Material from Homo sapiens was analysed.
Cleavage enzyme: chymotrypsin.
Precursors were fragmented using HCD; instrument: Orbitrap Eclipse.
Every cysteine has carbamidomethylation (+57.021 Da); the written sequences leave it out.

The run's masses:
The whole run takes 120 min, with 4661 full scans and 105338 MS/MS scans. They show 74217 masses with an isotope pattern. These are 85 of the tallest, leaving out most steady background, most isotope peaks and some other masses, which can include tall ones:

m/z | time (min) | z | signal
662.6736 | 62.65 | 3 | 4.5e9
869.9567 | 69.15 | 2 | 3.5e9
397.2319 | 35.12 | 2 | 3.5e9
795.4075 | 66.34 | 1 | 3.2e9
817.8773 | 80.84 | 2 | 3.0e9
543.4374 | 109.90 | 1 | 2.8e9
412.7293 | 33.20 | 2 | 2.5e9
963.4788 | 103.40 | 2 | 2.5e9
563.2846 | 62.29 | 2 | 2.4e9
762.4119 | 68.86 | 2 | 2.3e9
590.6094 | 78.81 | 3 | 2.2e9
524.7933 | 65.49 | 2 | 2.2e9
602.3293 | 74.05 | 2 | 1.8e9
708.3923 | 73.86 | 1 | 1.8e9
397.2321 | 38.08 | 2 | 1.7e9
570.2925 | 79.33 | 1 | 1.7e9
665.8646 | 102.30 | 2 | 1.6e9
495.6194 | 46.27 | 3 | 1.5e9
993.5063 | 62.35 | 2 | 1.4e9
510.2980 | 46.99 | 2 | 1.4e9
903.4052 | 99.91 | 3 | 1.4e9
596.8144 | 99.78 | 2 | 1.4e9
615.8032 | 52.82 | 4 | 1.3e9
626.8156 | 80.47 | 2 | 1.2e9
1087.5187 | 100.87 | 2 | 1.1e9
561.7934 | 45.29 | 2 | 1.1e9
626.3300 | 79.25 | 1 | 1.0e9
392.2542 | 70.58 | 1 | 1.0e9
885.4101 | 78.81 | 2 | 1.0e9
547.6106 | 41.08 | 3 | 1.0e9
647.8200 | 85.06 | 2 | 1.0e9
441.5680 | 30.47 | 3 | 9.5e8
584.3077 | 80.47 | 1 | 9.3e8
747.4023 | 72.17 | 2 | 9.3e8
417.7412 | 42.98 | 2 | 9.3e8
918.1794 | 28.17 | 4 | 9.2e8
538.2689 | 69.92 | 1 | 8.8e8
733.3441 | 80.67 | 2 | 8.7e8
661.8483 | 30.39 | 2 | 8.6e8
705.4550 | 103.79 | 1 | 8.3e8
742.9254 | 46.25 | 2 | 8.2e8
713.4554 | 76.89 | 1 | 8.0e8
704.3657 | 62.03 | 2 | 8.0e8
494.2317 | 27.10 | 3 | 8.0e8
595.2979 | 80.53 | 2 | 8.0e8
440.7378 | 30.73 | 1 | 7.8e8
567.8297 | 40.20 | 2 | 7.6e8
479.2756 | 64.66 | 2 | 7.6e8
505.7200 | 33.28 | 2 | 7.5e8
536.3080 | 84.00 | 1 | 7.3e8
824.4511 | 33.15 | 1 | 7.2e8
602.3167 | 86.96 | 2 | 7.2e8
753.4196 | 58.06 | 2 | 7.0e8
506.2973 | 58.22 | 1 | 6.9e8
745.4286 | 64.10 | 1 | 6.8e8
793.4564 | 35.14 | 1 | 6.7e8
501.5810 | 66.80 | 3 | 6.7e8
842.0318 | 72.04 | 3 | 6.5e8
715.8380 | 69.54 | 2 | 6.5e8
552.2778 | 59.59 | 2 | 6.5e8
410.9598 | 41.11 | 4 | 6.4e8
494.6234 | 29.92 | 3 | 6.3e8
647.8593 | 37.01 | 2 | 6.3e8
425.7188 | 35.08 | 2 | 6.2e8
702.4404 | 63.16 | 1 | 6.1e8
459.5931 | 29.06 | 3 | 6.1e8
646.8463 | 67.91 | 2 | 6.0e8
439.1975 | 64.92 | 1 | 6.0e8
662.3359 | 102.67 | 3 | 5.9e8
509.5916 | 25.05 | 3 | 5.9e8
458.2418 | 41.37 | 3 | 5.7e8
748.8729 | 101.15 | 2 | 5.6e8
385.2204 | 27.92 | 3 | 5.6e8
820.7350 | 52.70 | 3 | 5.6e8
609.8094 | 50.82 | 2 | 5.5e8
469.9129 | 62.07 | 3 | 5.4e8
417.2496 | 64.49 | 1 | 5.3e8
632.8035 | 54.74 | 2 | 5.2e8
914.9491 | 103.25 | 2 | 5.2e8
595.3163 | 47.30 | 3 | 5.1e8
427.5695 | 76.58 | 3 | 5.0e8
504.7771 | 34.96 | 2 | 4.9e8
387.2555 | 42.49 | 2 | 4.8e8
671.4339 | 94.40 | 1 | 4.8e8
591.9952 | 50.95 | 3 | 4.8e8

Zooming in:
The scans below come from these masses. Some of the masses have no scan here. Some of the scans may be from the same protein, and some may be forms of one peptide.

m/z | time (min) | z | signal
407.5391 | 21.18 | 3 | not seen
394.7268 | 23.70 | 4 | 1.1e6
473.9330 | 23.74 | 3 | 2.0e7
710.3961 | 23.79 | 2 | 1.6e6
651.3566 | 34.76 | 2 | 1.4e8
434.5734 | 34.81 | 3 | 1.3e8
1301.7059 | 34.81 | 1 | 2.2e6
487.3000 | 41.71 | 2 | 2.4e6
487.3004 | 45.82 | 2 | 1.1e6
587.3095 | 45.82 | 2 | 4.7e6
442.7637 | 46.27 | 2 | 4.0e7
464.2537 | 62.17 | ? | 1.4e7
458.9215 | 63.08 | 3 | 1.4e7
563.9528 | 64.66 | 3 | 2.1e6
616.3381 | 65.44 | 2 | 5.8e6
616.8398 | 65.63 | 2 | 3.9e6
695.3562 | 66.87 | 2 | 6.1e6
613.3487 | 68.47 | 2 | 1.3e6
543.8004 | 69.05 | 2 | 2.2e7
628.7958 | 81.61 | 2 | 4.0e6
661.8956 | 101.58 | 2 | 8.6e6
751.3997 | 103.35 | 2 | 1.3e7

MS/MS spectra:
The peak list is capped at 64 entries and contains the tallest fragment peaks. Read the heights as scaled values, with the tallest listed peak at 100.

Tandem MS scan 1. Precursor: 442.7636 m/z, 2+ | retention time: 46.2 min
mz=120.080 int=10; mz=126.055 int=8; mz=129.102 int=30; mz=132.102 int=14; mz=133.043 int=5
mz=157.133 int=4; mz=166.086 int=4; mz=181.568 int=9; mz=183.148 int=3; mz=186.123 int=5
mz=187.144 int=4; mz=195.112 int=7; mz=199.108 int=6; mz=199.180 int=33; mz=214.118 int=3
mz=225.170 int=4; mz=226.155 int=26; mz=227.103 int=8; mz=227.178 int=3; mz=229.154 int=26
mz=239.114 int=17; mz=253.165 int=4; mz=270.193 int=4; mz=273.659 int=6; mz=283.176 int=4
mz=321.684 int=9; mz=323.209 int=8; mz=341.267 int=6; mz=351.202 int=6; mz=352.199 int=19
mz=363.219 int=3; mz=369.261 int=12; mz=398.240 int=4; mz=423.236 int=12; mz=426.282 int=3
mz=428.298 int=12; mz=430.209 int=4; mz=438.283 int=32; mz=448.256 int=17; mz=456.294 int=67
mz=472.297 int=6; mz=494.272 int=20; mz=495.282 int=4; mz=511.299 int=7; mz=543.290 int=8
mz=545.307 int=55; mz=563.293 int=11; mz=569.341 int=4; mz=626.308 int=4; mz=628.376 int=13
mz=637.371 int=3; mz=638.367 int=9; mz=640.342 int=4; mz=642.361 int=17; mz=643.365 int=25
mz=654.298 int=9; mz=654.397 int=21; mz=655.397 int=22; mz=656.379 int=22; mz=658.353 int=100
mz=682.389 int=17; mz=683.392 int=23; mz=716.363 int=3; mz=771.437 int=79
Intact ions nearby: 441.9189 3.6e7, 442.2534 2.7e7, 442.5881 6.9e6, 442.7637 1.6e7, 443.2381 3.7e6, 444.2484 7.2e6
Suggested sequence: ILGRESPL - near certain, 98%
Protein: Argininosuccinate synthase (ASS1, P00966)
Ions assigned: {"132.102": "y1+", "199.180": "a2+", "227.178": "b2+", "229.154": "y2+", "569.341": "b5+", "628.376": "a6+", "638.367": "b6-H2O+", "640.342": "y6-H2O+", "656.379": "b6+", "658.353": "y6+", "771.437": "y7+"}
Likely interfering peptide: RLVSPEPPPKGF, 3+, precursor 441.92. Ions: y1+ 166.086, b2+ 270.193, y3+ 351.202, b3+ 369.261, y4+ 448.256, b4+ 456.294, y5+ 545.307, y6+ 642.361, b6+ 682.389

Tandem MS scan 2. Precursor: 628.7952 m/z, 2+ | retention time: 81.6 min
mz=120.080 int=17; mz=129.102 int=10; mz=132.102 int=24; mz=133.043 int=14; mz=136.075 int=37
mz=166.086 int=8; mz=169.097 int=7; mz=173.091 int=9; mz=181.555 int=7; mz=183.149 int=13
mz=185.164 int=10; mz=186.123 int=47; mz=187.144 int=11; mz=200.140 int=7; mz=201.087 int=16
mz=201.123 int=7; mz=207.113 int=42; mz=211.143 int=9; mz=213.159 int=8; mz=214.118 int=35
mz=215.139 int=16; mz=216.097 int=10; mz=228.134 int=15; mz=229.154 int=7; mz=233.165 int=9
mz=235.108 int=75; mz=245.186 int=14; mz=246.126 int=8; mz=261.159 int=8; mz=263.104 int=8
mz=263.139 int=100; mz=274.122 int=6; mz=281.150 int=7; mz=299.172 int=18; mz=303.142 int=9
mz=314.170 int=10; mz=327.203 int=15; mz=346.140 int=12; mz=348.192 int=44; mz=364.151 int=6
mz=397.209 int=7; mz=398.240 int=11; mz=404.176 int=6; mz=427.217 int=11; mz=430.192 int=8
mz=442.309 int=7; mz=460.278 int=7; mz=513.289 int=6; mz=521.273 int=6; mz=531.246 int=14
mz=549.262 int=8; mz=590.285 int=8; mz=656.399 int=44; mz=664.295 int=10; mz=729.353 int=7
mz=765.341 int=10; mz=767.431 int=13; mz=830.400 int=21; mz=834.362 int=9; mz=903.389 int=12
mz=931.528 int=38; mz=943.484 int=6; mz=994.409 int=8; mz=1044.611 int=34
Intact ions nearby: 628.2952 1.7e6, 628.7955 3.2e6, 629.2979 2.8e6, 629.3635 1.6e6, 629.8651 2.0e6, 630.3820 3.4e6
Suggested sequence: AYSGGLDTSCIL - near certain, 99%
Protein: Argininosuccinate synthase (ASS1, P00966)
Ions assigned: {"132.102": "y1+", "133.043": "imm. C(cam)", "136.075": "imm. Y", "207.113": "a2+", "228.134": "internal GGL", "235.108": "b2+", "245.186": "y2+", "521.273": "a6+", "549.262": "b6+", "664.295": "b7+", "765.341": "b8+", "834.362": "b9-H2O+"}

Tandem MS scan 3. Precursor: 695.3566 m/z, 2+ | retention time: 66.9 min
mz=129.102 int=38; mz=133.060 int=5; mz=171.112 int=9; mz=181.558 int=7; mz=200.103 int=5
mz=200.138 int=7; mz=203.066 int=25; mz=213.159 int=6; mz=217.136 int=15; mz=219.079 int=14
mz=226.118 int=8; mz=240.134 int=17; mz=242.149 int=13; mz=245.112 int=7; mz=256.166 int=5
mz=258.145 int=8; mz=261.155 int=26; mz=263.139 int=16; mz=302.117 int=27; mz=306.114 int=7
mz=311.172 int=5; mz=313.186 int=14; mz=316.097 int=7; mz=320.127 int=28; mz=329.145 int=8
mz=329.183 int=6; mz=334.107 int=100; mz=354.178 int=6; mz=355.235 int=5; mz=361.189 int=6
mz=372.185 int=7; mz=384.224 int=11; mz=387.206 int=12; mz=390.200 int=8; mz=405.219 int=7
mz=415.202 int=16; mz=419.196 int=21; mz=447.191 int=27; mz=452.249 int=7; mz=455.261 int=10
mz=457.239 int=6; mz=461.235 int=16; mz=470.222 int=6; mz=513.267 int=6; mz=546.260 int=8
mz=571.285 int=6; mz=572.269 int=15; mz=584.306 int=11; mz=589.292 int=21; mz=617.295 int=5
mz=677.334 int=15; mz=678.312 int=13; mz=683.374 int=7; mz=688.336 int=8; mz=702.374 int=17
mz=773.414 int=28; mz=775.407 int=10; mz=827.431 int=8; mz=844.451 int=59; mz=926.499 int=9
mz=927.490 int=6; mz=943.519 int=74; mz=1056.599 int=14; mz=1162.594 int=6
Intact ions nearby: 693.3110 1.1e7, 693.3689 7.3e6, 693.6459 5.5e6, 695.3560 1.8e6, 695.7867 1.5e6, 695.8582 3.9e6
Suggested sequence: SDMIVAAIQAEKN - near certain, 99%
Protein: Histone H1.0 (H1-0, P07305)
Ions assigned: {"133.060": "y1+", "171.112": "internal VA", "200.103": "internal QA", "203.066": "b2+", "213.159": "internal IV", "240.134": "internal EK-H2O", "242.149": "internal IQ", "256.166": "internal AAI", "258.145": "internal EK", "261.155": "y2+", "306.114": "a3+", "311.172": "internal AEK-H2O", "313.186": "internal AIQ", "316.097": "b3-H2O+", "329.145": "internal QAE", "329.183": "internal AEK", "334.107": "b3+", "355.235": "internal IVAA", "372.185": "y3-H2O+", "384.224": "internal AAIQ", "387.206": "y7++", "390.200": "y3+", "419.196": "a4+", "447.191": "b4+", "457.239": "internal QAEK", "461.235": "y4+", "546.260": "b5+", "571.285": "y5-H2O+", "572.269": "y5-NH3+", "589.292": "y5+", "617.295": "b6+", "688.336": "b7+", "702.374": "y6+", "773.414": "y7+", "827.431": "y8-NH3+", "844.451": "y8+", "926.499": "y9-NH3+", "943.519": "y9+", "1056.599": "y10+"}

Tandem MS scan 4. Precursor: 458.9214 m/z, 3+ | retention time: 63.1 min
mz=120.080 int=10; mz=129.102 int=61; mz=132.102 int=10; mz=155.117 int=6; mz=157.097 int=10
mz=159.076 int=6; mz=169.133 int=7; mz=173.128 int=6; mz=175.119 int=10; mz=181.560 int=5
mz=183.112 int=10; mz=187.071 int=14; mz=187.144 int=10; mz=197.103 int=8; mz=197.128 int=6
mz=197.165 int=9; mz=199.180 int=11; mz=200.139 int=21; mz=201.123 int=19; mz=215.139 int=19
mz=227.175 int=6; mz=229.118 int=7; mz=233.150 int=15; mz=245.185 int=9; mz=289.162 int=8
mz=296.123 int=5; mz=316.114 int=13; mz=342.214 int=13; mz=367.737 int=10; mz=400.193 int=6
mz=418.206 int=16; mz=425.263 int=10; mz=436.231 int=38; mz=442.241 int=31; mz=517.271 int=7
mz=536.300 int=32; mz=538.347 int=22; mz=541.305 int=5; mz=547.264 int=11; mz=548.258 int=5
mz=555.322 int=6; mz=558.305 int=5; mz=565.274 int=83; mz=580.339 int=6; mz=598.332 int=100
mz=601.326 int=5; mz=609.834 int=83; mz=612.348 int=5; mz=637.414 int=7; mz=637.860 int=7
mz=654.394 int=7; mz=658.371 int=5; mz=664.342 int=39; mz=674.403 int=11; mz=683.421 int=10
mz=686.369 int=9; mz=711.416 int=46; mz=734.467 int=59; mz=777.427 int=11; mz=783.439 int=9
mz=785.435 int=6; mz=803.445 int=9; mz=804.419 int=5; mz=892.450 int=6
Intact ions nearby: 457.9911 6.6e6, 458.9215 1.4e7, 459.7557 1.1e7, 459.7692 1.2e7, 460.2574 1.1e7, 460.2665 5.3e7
Suggested sequence: GVGRIDIVENRF - near certain, 99%
Protein: Argininosuccinate synthase (ASS1, P00966)
Ions assigned: {"120.080": "imm. F", "129.102": "a2+", "157.097": "b2+", "201.123": "internal ID-CO", "229.118": "internal ID", "233.150": "b5-H2O++", "400.193": "internal ENR", "436.231": "y3+", "442.241": "internal GRID", "547.264": "y4-H2O+", "565.274": "y4+", "598.332": "b6+", "601.326": "y10-NH3++", "609.834": "y10++", "664.342": "y5+", "683.421": "a7+", "711.416": "b7+", "777.427": "y6+", "892.450": "y7+"}

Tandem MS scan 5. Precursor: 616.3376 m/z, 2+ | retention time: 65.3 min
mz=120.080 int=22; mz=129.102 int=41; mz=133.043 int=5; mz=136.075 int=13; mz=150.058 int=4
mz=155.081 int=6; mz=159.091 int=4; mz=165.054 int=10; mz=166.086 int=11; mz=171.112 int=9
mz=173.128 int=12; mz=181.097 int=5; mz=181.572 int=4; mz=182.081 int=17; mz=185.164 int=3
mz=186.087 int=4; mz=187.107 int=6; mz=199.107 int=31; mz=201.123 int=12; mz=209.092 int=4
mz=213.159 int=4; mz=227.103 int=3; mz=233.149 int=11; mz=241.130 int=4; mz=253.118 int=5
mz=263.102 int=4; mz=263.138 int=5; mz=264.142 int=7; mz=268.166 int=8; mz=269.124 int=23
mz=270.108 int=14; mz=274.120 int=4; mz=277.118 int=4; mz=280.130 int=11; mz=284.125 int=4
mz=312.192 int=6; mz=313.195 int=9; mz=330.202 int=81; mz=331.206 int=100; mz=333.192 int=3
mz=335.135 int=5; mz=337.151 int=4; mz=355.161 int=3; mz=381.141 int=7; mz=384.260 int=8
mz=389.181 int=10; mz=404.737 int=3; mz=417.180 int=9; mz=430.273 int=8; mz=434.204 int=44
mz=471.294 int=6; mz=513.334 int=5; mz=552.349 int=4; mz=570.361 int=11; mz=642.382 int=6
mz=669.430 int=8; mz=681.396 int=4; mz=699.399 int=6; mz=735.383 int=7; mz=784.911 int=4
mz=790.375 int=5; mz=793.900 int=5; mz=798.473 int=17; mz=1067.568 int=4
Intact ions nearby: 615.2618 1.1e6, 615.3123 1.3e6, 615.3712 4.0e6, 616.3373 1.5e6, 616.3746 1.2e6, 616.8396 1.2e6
Suggested sequence: GVKVSVVEPGNF - near certain, 99%
Protein: D-beta-hydroxybutyrate dehydrogenase, mitochondrial (BDH1, Q02338)
Ions assigned: {"120.080": "imm. F", "129.102": "a2+", "166.086": "y1+", "263.102": "y2-NH3+", "268.166": "b3-NH3+", "269.124": "internal PGN", "280.130": "y2+", "284.125": "internal EPG", "337.151": "y3+", "384.260": "b4+", "417.180": "y4-NH3+", "434.204": "y4+", "471.294": "b5+", "552.349": "b6-H2O+", "570.361": "b6+", "669.430": "b7+", "798.473": "b8+"}

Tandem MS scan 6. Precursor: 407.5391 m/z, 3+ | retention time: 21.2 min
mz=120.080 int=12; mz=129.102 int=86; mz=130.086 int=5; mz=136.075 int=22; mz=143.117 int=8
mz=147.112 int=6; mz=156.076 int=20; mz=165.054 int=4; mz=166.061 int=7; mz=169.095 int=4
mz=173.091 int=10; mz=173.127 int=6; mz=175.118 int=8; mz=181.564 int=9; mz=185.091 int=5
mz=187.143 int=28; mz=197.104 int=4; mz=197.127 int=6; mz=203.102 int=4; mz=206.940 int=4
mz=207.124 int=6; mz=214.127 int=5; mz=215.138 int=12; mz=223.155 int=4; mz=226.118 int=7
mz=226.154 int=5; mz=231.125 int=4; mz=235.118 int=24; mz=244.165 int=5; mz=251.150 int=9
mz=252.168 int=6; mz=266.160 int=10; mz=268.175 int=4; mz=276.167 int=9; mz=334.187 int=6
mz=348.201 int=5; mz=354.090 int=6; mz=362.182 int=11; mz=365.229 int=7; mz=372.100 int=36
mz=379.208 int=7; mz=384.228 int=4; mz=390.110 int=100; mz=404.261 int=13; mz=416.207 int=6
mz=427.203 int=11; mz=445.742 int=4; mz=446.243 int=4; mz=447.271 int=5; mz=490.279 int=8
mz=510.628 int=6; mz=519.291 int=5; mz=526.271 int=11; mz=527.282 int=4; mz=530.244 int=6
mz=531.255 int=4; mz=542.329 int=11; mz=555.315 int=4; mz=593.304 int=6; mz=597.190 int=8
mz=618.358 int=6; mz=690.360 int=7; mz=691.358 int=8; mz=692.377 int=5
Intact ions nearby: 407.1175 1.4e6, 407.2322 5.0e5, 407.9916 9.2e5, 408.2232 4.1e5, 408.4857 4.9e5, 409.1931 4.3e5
Suggested sequence: GRMANPARSPY via the M+1 peak - likely, 75%; else other - long shot, 25%
Protein: D-beta-hydroxybutyrate dehydrogenase, mitochondrial (BDH1, Q02338), if the peptide is right
Ions assigned: {"136.075": "imm. Y", "173.091": "b3++", "197.104": "b2-NH3+", "214.127": "b2+", "416.207": "b4+", "530.244": "b5+", "593.304": "y5+", "690.360": "y6+", "691.358": "y6+ isotope"}

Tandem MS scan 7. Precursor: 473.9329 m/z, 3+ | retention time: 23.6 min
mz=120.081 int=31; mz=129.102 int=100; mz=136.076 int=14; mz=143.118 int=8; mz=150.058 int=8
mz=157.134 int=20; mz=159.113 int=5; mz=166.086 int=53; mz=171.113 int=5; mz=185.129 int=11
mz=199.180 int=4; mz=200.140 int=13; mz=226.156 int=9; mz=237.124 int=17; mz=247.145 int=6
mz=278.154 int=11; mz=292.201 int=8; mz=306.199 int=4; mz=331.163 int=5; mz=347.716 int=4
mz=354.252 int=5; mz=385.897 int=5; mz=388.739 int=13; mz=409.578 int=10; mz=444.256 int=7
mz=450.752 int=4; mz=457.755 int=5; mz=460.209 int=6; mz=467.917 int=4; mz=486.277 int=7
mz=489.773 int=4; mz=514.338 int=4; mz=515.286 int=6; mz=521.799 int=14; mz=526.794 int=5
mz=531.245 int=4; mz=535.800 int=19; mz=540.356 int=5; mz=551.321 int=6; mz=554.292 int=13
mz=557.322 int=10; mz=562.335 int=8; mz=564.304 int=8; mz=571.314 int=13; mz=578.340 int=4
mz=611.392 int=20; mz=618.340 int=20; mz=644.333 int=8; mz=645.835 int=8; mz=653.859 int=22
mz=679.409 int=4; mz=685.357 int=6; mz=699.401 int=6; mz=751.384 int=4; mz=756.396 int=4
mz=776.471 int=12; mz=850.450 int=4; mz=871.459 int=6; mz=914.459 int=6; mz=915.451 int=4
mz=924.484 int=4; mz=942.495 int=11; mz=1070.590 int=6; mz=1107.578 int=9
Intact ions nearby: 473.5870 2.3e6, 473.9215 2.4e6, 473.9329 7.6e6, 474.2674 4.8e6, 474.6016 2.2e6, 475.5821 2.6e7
Suggested sequence: LAKSDEPKKSVAF - near certain, 99%
Protein: Histone H1.0 (H1-0, P07305)
Ions assigned: {"120.081": "imm. F", "157.134": "a2+", "166.086": "y1+", "185.129": "b2+", "237.124": "y2+", "331.163": "internal KSD", "354.252": "internal PKK", "388.739": "y7++", "444.256": "y8-H2O++", "460.209": "internal KSDE", "515.286": "b5+", "540.356": "internal PKKSV", "551.321": "y5+", "554.292": "y10++", "611.392": "internal PKKSVA", "618.340": "y11++", "644.333": "b6+", "653.859": "y12++", "679.409": "y6+", "776.471": "y7+", "1107.578": "y10+"}

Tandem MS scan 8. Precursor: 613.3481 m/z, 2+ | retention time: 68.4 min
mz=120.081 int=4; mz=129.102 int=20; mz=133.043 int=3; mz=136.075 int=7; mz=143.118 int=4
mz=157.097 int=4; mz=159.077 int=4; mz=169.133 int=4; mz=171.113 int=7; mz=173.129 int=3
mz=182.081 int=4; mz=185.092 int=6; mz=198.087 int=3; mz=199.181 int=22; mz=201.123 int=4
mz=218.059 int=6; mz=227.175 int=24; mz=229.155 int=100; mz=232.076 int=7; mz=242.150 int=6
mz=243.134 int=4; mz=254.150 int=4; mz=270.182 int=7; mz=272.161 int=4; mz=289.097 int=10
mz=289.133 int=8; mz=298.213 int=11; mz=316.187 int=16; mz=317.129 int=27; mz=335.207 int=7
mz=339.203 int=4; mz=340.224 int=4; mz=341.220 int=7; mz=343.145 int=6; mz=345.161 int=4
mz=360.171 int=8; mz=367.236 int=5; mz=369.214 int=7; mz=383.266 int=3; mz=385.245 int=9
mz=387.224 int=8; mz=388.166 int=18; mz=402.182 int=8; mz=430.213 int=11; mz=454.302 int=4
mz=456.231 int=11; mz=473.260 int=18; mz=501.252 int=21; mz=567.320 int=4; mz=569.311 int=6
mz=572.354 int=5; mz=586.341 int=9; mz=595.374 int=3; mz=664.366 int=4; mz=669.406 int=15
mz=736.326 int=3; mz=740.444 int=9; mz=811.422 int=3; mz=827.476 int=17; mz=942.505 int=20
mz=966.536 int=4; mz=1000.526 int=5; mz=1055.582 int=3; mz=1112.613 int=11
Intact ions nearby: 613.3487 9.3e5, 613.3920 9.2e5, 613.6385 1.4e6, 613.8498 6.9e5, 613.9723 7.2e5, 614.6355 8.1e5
Suggested sequence: LGLDSGARPVQL - very likely, 90%
Protein: L-fucose kinase (FCSK, Q8N0W3)
Ions assigned: {"143.118": "a2+", "171.113": "b2+", "242.150": "y2-H2O+", "243.134": "y2-NH3+", "341.220": "y3-H2O+", "740.444": "y7+", "827.476": "y8+", "942.505": "y9+", "966.536": "b10+", "1055.582": "y10+", "1112.613": "y11+"}

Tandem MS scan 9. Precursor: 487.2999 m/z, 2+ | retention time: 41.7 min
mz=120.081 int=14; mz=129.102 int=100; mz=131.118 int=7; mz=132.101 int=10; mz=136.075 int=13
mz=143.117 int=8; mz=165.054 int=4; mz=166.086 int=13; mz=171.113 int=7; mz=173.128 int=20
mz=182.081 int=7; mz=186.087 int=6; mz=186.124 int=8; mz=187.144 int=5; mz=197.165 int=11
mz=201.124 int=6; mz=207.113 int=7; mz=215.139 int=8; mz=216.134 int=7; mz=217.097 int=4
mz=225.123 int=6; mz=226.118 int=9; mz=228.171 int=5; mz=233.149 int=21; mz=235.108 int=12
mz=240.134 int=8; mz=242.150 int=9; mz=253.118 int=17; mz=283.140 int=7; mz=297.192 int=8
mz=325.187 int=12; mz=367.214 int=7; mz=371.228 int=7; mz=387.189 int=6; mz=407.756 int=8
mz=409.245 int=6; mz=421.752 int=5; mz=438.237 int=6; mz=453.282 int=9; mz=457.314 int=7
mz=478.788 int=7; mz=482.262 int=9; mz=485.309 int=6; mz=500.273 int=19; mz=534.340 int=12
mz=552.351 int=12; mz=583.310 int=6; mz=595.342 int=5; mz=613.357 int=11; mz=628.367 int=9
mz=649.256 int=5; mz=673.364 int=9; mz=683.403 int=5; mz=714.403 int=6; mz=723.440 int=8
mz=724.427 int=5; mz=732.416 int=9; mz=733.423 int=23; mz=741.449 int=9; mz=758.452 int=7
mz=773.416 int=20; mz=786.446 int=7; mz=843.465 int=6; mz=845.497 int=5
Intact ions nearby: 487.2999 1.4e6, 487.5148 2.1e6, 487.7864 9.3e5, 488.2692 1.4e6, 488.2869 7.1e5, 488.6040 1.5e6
Suggested sequence: KIEEKITL - very likely, 90%
Ions assigned: {"132.101": "y1+", "215.139": "y2-H2O+", "233.149": "y2+", "371.228": "b3+", "387.189": "internal EEK", "421.752": "b7++", "478.788": "p-NH3++", "482.262": "b4-H2O+", "500.273": "b4+", "628.367": "b5+", "714.403": "y6-H2O+", "723.440": "b6-H2O+", "724.427": "b6-NH3+", "732.416": "y6+", "741.449": "b6+", "845.497": "y7+"}

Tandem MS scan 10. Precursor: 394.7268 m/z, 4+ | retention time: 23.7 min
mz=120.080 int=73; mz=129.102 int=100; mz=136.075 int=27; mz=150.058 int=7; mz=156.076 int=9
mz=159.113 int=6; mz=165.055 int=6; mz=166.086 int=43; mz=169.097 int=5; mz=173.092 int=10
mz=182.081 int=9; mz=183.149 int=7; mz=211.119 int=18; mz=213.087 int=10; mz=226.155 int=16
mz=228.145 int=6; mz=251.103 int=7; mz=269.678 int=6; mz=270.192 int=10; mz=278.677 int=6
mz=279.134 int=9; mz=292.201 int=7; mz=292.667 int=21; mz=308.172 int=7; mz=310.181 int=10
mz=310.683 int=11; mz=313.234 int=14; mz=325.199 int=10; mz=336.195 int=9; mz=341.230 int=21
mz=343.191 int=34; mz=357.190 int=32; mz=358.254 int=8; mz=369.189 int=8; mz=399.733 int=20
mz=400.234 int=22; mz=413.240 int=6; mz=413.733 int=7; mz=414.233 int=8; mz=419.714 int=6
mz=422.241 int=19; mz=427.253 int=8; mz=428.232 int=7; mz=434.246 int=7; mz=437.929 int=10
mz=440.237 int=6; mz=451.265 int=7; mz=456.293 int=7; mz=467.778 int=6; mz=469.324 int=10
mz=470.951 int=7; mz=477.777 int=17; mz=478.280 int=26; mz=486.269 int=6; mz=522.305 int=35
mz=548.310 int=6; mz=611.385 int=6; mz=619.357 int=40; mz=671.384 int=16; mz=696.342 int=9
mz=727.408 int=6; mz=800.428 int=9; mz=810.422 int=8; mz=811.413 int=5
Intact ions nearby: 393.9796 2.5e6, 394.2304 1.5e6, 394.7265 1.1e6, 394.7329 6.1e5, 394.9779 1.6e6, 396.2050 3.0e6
Relative to scan 7, this peptide measures about 156.10 Da heavier. Recurring here: scan 7's y1+. Moved by the same mass: that scan's b2+ to 341.230 (b3+ here), b5+ to 671.384 (b6+ here), b6+ to 800.428 (b7+ here).
Suggested sequence: RLAKSDEPKKSVAF - near certain, 99%
Protein: Histone H1.0 (H1-0, P07305)
Ions assigned: {"120.080": "imm. F", "166.086": "y1+", "269.678": "b5-H2O++", "270.192": "b2+", "278.677": "b5++", "313.234": "a3+", "336.195": "y3+", "341.230": "b3+", "414.233": "b11+++", "440.237": "b8-H2O++", "469.324": "b4+", "611.385": "internal PKKSVA", "671.384": "b6+", "800.428": "b7+"}

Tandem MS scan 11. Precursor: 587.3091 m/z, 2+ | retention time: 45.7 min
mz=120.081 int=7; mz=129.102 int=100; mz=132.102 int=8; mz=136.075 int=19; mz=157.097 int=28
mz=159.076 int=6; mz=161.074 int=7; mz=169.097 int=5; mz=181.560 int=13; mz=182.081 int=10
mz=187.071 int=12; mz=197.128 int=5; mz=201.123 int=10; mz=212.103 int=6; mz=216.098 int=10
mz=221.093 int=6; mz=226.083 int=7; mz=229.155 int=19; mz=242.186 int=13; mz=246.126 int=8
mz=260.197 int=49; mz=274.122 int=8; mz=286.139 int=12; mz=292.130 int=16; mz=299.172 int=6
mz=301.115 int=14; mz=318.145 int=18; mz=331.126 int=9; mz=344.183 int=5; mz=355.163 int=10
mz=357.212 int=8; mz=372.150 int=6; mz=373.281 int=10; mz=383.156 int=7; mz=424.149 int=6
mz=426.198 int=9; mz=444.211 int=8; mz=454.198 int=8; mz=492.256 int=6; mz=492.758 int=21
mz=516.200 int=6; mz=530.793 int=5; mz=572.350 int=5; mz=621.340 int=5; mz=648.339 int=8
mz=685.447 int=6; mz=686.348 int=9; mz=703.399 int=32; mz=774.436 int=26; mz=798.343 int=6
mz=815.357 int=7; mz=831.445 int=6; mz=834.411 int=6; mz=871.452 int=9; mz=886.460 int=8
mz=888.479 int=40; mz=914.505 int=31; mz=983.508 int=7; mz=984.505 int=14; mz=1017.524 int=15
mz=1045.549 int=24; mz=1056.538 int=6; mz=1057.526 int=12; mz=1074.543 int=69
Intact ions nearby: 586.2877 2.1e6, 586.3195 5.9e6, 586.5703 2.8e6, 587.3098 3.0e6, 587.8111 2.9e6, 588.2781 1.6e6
Suggested sequence: VGENADSQIKL - near certain, 99%
Protein: Histone H1.0 (H1-0, P07305)
Ions assigned: {"129.102": "a2+", "132.102": "y1+", "157.097": "b2+", "159.076": "internal GE-CO", "187.071": "internal GE", "216.098": "internal SQ", "242.186": "y2-H2O+", "260.197": "y2+", "286.139": "b3+", "301.115": "internal GEN", "331.126": "internal DSQ", "372.150": "internal GENA", "373.281": "y3+", "383.156": "b4-NH3+", "444.211": "internal DSQI", "454.198": "b5-NH3+", "703.399": "y6+", "774.436": "y7+", "871.452": "y8-NH3+", "888.479": "y8+", "1017.524": "y9+", "1056.538": "y10-H2O+", "1057.526": "y10-NH3+", "1074.543": "y10+"}

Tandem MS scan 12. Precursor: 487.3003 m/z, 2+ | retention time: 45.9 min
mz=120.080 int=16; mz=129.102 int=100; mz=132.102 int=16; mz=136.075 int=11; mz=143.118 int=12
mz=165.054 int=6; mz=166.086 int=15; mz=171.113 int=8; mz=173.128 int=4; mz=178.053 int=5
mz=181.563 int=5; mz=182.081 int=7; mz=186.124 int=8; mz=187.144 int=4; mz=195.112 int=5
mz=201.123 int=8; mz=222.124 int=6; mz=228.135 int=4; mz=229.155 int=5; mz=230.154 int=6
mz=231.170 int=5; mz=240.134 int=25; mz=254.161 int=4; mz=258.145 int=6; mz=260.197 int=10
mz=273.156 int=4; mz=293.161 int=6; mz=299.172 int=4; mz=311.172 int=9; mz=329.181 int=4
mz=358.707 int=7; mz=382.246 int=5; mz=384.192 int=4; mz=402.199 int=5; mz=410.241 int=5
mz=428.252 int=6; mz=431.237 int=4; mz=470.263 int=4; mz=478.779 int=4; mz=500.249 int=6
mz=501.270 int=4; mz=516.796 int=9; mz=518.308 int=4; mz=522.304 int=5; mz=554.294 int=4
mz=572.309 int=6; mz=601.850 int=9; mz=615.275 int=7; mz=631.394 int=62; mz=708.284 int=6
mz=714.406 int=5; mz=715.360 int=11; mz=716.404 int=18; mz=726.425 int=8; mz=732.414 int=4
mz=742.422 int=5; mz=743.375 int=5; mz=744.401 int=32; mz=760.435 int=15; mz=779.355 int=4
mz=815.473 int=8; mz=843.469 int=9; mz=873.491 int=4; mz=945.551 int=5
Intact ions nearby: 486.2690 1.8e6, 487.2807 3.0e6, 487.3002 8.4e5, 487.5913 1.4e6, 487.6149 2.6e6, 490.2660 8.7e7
Suggested sequence: KLEELTKL - toss-up, 45%; else KIRGMQKL - long shot, 10%; else KTLEEIKL - long shot, 5%; else other - toss-up, 40%
More than one sequence is compatible with the scan.
Protein: Transmembrane protein 120A (TMEM120A, Q9BXJ8), if the peptide is right
Ions assigned under the best match: {"132.102": "y1+", "229.155": "y4-NH3++", "260.197": "y2+", "478.779": "p-NH3++", "714.406": "b6+", "732.414": "y6+"}
Likely interfering peptide: EKAVSGKEPRFVL, 3+, precursor 487.28. Ions: y2+ 231.170, b2+ 258.145, b3+ 329.181, b4+ 428.252, y5+ 631.394, y6+ 760.435, y8+ 945.551

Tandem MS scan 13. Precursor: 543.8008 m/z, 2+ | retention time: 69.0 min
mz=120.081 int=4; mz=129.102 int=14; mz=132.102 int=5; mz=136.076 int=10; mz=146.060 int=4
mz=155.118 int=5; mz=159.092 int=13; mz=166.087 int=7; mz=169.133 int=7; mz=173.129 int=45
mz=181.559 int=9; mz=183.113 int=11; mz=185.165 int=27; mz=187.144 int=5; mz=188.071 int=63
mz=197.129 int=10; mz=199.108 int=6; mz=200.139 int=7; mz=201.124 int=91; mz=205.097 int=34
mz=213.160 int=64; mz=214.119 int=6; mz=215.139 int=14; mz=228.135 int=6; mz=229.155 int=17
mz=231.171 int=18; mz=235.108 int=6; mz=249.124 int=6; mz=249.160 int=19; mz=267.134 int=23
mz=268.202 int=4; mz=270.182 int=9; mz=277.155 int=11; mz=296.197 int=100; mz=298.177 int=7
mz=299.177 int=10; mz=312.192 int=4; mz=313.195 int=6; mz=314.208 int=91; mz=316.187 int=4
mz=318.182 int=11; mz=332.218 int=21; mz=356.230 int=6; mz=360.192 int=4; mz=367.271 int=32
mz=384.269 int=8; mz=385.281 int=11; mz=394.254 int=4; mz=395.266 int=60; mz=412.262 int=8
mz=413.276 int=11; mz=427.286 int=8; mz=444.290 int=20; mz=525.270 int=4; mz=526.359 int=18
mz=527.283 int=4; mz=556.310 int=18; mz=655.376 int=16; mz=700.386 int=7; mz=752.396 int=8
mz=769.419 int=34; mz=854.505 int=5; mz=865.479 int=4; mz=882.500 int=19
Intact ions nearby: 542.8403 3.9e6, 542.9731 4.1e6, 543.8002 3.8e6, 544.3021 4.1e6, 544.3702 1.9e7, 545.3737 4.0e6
Suggested sequence: KQVAEVNLW - very likely, 90%
Protein: D-beta-hydroxybutyrate dehydrogenase, mitochondrial (BDH1, Q02338)
Ions assigned: {"159.092": "imm. W", "205.097": "y1+", "318.182": "y2+", "356.230": "b3+", "556.310": "b5+", "655.376": "b6+", "752.396": "b7-NH3+", "769.419": "b7+", "854.505": "a8+", "865.479": "b8-NH3+", "882.500": "b8+"}

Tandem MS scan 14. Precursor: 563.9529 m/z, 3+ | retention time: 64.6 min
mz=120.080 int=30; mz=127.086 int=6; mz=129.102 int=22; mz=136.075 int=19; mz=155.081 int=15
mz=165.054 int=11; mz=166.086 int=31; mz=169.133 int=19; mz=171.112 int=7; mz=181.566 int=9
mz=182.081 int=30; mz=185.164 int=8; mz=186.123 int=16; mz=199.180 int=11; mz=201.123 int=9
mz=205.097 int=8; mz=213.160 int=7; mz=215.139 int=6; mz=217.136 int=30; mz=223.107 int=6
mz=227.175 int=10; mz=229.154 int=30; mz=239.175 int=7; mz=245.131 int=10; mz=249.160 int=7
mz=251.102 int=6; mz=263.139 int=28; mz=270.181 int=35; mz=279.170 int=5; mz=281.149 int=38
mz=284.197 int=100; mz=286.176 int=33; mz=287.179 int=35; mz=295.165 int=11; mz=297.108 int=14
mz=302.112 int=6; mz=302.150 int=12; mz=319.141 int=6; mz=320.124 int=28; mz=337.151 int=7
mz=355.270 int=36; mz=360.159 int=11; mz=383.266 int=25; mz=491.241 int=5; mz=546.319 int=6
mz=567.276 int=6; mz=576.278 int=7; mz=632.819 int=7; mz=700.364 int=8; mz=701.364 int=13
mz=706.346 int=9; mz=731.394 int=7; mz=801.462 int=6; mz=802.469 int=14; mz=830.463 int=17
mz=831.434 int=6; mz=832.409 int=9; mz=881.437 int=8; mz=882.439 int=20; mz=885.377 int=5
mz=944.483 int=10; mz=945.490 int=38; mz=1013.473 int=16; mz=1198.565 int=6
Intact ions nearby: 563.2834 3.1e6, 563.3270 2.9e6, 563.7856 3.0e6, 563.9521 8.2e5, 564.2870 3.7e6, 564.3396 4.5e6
Suggested sequence: NVKDGTTHQTSLELF - toss-up, 60%; else other - toss-up, 40%
Protein: Argininosuccinate synthase (ASS1, P00966), if the peptide is right
Ions assigned: {"120.080": "imm. F", "166.086": "y1+", "186.123": "a2+", "279.170": "y2+", "491.241": "b9++", "576.278": "b11-H2O++", "632.819": "b12-H2O++", "706.346": "b13++"}

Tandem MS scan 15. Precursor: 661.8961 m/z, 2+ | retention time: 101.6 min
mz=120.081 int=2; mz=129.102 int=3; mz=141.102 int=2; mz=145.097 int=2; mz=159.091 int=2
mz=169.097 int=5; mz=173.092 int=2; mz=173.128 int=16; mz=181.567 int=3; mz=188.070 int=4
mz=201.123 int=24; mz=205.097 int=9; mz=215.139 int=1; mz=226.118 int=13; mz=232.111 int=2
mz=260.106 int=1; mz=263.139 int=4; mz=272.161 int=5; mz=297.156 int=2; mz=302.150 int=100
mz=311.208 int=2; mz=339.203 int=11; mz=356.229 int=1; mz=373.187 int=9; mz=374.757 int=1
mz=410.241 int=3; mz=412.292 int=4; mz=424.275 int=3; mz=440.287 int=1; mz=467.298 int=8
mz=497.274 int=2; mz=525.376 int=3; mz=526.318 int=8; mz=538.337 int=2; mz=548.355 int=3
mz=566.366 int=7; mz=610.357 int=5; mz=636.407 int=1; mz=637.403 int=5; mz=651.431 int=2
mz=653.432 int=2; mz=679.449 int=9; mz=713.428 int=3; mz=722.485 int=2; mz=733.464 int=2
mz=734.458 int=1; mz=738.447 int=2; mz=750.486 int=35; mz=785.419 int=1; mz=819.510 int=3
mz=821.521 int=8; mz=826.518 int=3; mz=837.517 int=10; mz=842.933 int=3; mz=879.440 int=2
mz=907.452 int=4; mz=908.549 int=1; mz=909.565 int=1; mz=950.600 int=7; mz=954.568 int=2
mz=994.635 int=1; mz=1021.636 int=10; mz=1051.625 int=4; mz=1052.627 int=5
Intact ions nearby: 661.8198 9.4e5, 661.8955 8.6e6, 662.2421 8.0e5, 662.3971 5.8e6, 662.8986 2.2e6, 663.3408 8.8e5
Suggested sequence: SLAPQIKVIAPW - near certain, 99%
Protein: Argininosuccinate synthase (ASS1, P00966)
Ions assigned: {"141.102": "internal AP-CO", "159.091": "imm. W", "169.097": "internal AP", "173.128": "a2+", "201.123": "b2+", "205.097": "y1+", "226.118": "internal PQ", "272.161": "b3+", "297.156": "internal APQ", "302.150": "y2+", "339.203": "internal PQI", "373.187": "y3+", "410.241": "internal LAPQ", "412.292": "internal KVIA", "467.298": "b9-NH3++", "497.274": "b5+", "526.318": "y9++", "566.366": "internal PQIKV", "610.357": "b6+", "679.449": "internal PQIKVI", "713.428": "y6+", "738.447": "b7+", "819.510": "b8-H2O+", "826.518": "y7+", "837.517": "b8+", "950.600": "b9+", "954.568": "y8+", "1021.636": "b10+", "1051.625": "y9+", "1052.627": "y9+ isotope"}

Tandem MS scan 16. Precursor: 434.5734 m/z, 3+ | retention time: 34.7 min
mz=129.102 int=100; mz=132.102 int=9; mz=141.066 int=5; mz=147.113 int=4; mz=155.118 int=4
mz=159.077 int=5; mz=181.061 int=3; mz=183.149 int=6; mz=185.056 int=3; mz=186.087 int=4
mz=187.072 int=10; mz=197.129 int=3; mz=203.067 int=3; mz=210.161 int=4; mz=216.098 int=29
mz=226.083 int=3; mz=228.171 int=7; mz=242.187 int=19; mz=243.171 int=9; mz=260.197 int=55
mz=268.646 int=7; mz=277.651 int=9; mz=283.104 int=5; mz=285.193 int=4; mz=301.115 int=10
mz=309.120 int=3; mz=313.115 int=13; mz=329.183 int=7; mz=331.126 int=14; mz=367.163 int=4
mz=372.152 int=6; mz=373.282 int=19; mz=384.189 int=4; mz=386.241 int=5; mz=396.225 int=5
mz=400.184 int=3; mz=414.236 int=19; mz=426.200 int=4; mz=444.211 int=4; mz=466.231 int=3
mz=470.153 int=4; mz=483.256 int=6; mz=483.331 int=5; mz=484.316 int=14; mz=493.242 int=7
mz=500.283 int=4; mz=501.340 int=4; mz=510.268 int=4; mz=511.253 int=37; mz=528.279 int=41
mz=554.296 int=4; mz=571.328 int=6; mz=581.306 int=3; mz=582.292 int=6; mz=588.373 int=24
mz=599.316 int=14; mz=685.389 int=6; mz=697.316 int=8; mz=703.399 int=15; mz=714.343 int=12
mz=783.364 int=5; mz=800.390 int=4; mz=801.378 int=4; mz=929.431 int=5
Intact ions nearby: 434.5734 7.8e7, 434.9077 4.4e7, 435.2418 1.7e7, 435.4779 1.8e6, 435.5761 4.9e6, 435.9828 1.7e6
Compared with scan 11, the neutral mass is about 128.09 Da heavier. Recurring here: scan 11's y1+, y2+, y3+ and y6+. Moved by the same mass: that scan's b2+ to 285.193 (b3+ here), b3+ to 414.236 (b4+ here).
Suggested sequence: KVGENADSQIKL - near certain, 99%
Protein: Histone H1.0 (H1-0, P07305)
Ions assigned: {"132.102": "y1+", "159.077": "internal GE-CO", "185.056": "internal DS-H2O", "186.087": "internal NA", "187.072": "internal GE", "203.067": "internal DS", "210.161": "b2-H2O+", "216.098": "internal SQ", "228.171": "b2+", "242.187": "y2-H2O+", "243.171": "y2-NH3+", "260.197": "y2+", "283.104": "internal GEN-H2O", "285.193": "b3+", "301.115": "internal GEN", "313.115": "internal DSQ-H2O", "329.183": "internal SQI", "331.126": "internal DSQ", "372.152": "internal GENA", "373.282": "y3+", "386.241": "a4+", "396.225": "b4-H2O+", "400.184": "internal VGEN", "414.236": "b4+", "444.211": "internal DSQI", "483.331": "y4-H2O+", "484.316": "y4-NH3+", "500.283": "a5+", "501.340": "y4+", "510.268": "b5-H2O+", "511.253": "b5-NH3+", "528.279": "b5+", "581.306": "b6-H2O+", "582.292": "b6-NH3+", "588.373": "y5+", "599.316": "b6+", "685.389": "y6-H2O+", "697.316": "b7-NH3+", "703.399": "y6+", "714.343": "b7+", "783.364": "b8-H2O+", "801.378": "b8+", "929.431": "b9+"}

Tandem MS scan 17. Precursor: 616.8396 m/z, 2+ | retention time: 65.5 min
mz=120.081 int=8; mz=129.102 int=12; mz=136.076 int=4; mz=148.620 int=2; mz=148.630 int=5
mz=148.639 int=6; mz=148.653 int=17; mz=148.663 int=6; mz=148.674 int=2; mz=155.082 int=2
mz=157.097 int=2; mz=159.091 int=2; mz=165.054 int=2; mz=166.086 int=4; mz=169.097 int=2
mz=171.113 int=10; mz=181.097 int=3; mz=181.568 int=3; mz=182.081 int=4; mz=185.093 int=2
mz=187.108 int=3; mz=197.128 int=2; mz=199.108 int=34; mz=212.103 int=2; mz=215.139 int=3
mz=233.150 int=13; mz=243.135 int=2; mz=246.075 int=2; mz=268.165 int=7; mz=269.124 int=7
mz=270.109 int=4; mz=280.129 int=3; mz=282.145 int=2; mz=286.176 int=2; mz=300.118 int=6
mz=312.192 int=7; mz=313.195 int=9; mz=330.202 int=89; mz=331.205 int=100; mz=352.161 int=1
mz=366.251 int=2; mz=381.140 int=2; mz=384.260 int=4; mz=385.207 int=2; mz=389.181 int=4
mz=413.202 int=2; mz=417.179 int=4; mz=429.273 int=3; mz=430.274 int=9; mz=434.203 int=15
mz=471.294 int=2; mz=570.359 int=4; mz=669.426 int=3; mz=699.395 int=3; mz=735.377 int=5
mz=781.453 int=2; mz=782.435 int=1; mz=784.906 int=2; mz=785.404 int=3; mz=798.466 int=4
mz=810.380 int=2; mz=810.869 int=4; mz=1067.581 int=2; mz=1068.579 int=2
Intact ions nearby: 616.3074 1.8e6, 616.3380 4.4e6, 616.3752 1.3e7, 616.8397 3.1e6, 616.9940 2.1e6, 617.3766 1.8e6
Suggested sequence: GVKVSVVEPGNF via the M+1 peak - near certain, 99%
Protein: D-beta-hydroxybutyrate dehydrogenase, mitochondrial (BDH1, Q02338)
Ions assigned: {"120.081": "imm. F", "129.102": "a2+", "157.097": "b2+", "166.086": "y1+", "268.165": "b3-NH3+", "280.129": "y2+", "366.251": "b4-H2O+", "384.260": "b4+", "417.179": "y4-NH3+", "434.203": "y4+", "471.294": "b5+", "570.359": "b6+", "669.426": "b7+", "781.453": "b8-NH3+", "798.466": "b8+"}

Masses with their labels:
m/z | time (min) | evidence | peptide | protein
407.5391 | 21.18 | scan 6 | GRMANPARSPY via the M+1 peak (uncertain) | BDH1, if the peptide is right
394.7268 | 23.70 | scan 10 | RLAKSDEPKKSVAF | H1-0
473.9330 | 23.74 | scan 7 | LAKSDEPKKSVAF | H1-0
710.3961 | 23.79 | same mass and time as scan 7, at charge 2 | LAKSDEPKKSVAF | H1-0
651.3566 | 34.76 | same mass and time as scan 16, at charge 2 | KVGENADSQIKL | H1-0
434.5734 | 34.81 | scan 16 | KVGENADSQIKL | H1-0
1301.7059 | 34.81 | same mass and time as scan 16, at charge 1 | KVGENADSQIKL | H1-0
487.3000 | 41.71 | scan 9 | KIEEKITL | -
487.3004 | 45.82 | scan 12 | KLEELTKL (only a guess) | TMEM120A, if the peptide is right
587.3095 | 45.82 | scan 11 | VGENADSQIKL | H1-0
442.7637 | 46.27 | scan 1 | ILGRESPL | ASS1
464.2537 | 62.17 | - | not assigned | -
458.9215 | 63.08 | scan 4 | GVGRIDIVENRF | ASS1
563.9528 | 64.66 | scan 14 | NVKDGTTHQTSLELF (uncertain) | ASS1, if the peptide is right
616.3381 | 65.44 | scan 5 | GVKVSVVEPGNF | BDH1
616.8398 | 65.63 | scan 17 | GVKVSVVEPGNF via the M+1 peak | BDH1
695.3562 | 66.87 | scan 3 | SDMIVAAIQAEKN | H1-0
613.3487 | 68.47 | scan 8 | LGLDSGARPVQL | FCSK
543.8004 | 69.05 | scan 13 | KQVAEVNLW | BDH1
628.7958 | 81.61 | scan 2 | AYSGGLDTSCIL | ASS1
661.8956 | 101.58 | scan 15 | SLAPQIKVIAPW | ASS1
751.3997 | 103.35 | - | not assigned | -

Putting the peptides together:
- Scans 1, 2, 4 and 15: 4 peptides of Argininosuccinate synthase (ASS1, P00966). These scans cover residues 10-21, 134-145, 262-273 and 360-367 of its 412 residues. Scan 14 may belong here too.
- Scans 3, 7, 10, 11 and 16: 5 peptides of Histone H1.0 (H1-0, P07305). These scans cover residues 29-41, 59-70 and 94-107 of its 194 residues.
- Scans 5, 13 and 17: 2 peptides of D-beta-hydroxybutyrate dehydrogenase, mitochondrial (BDH1, Q02338). These scans cover residues 162-170 and 230-241 of its 343 residues. Scan 6 may belong here too.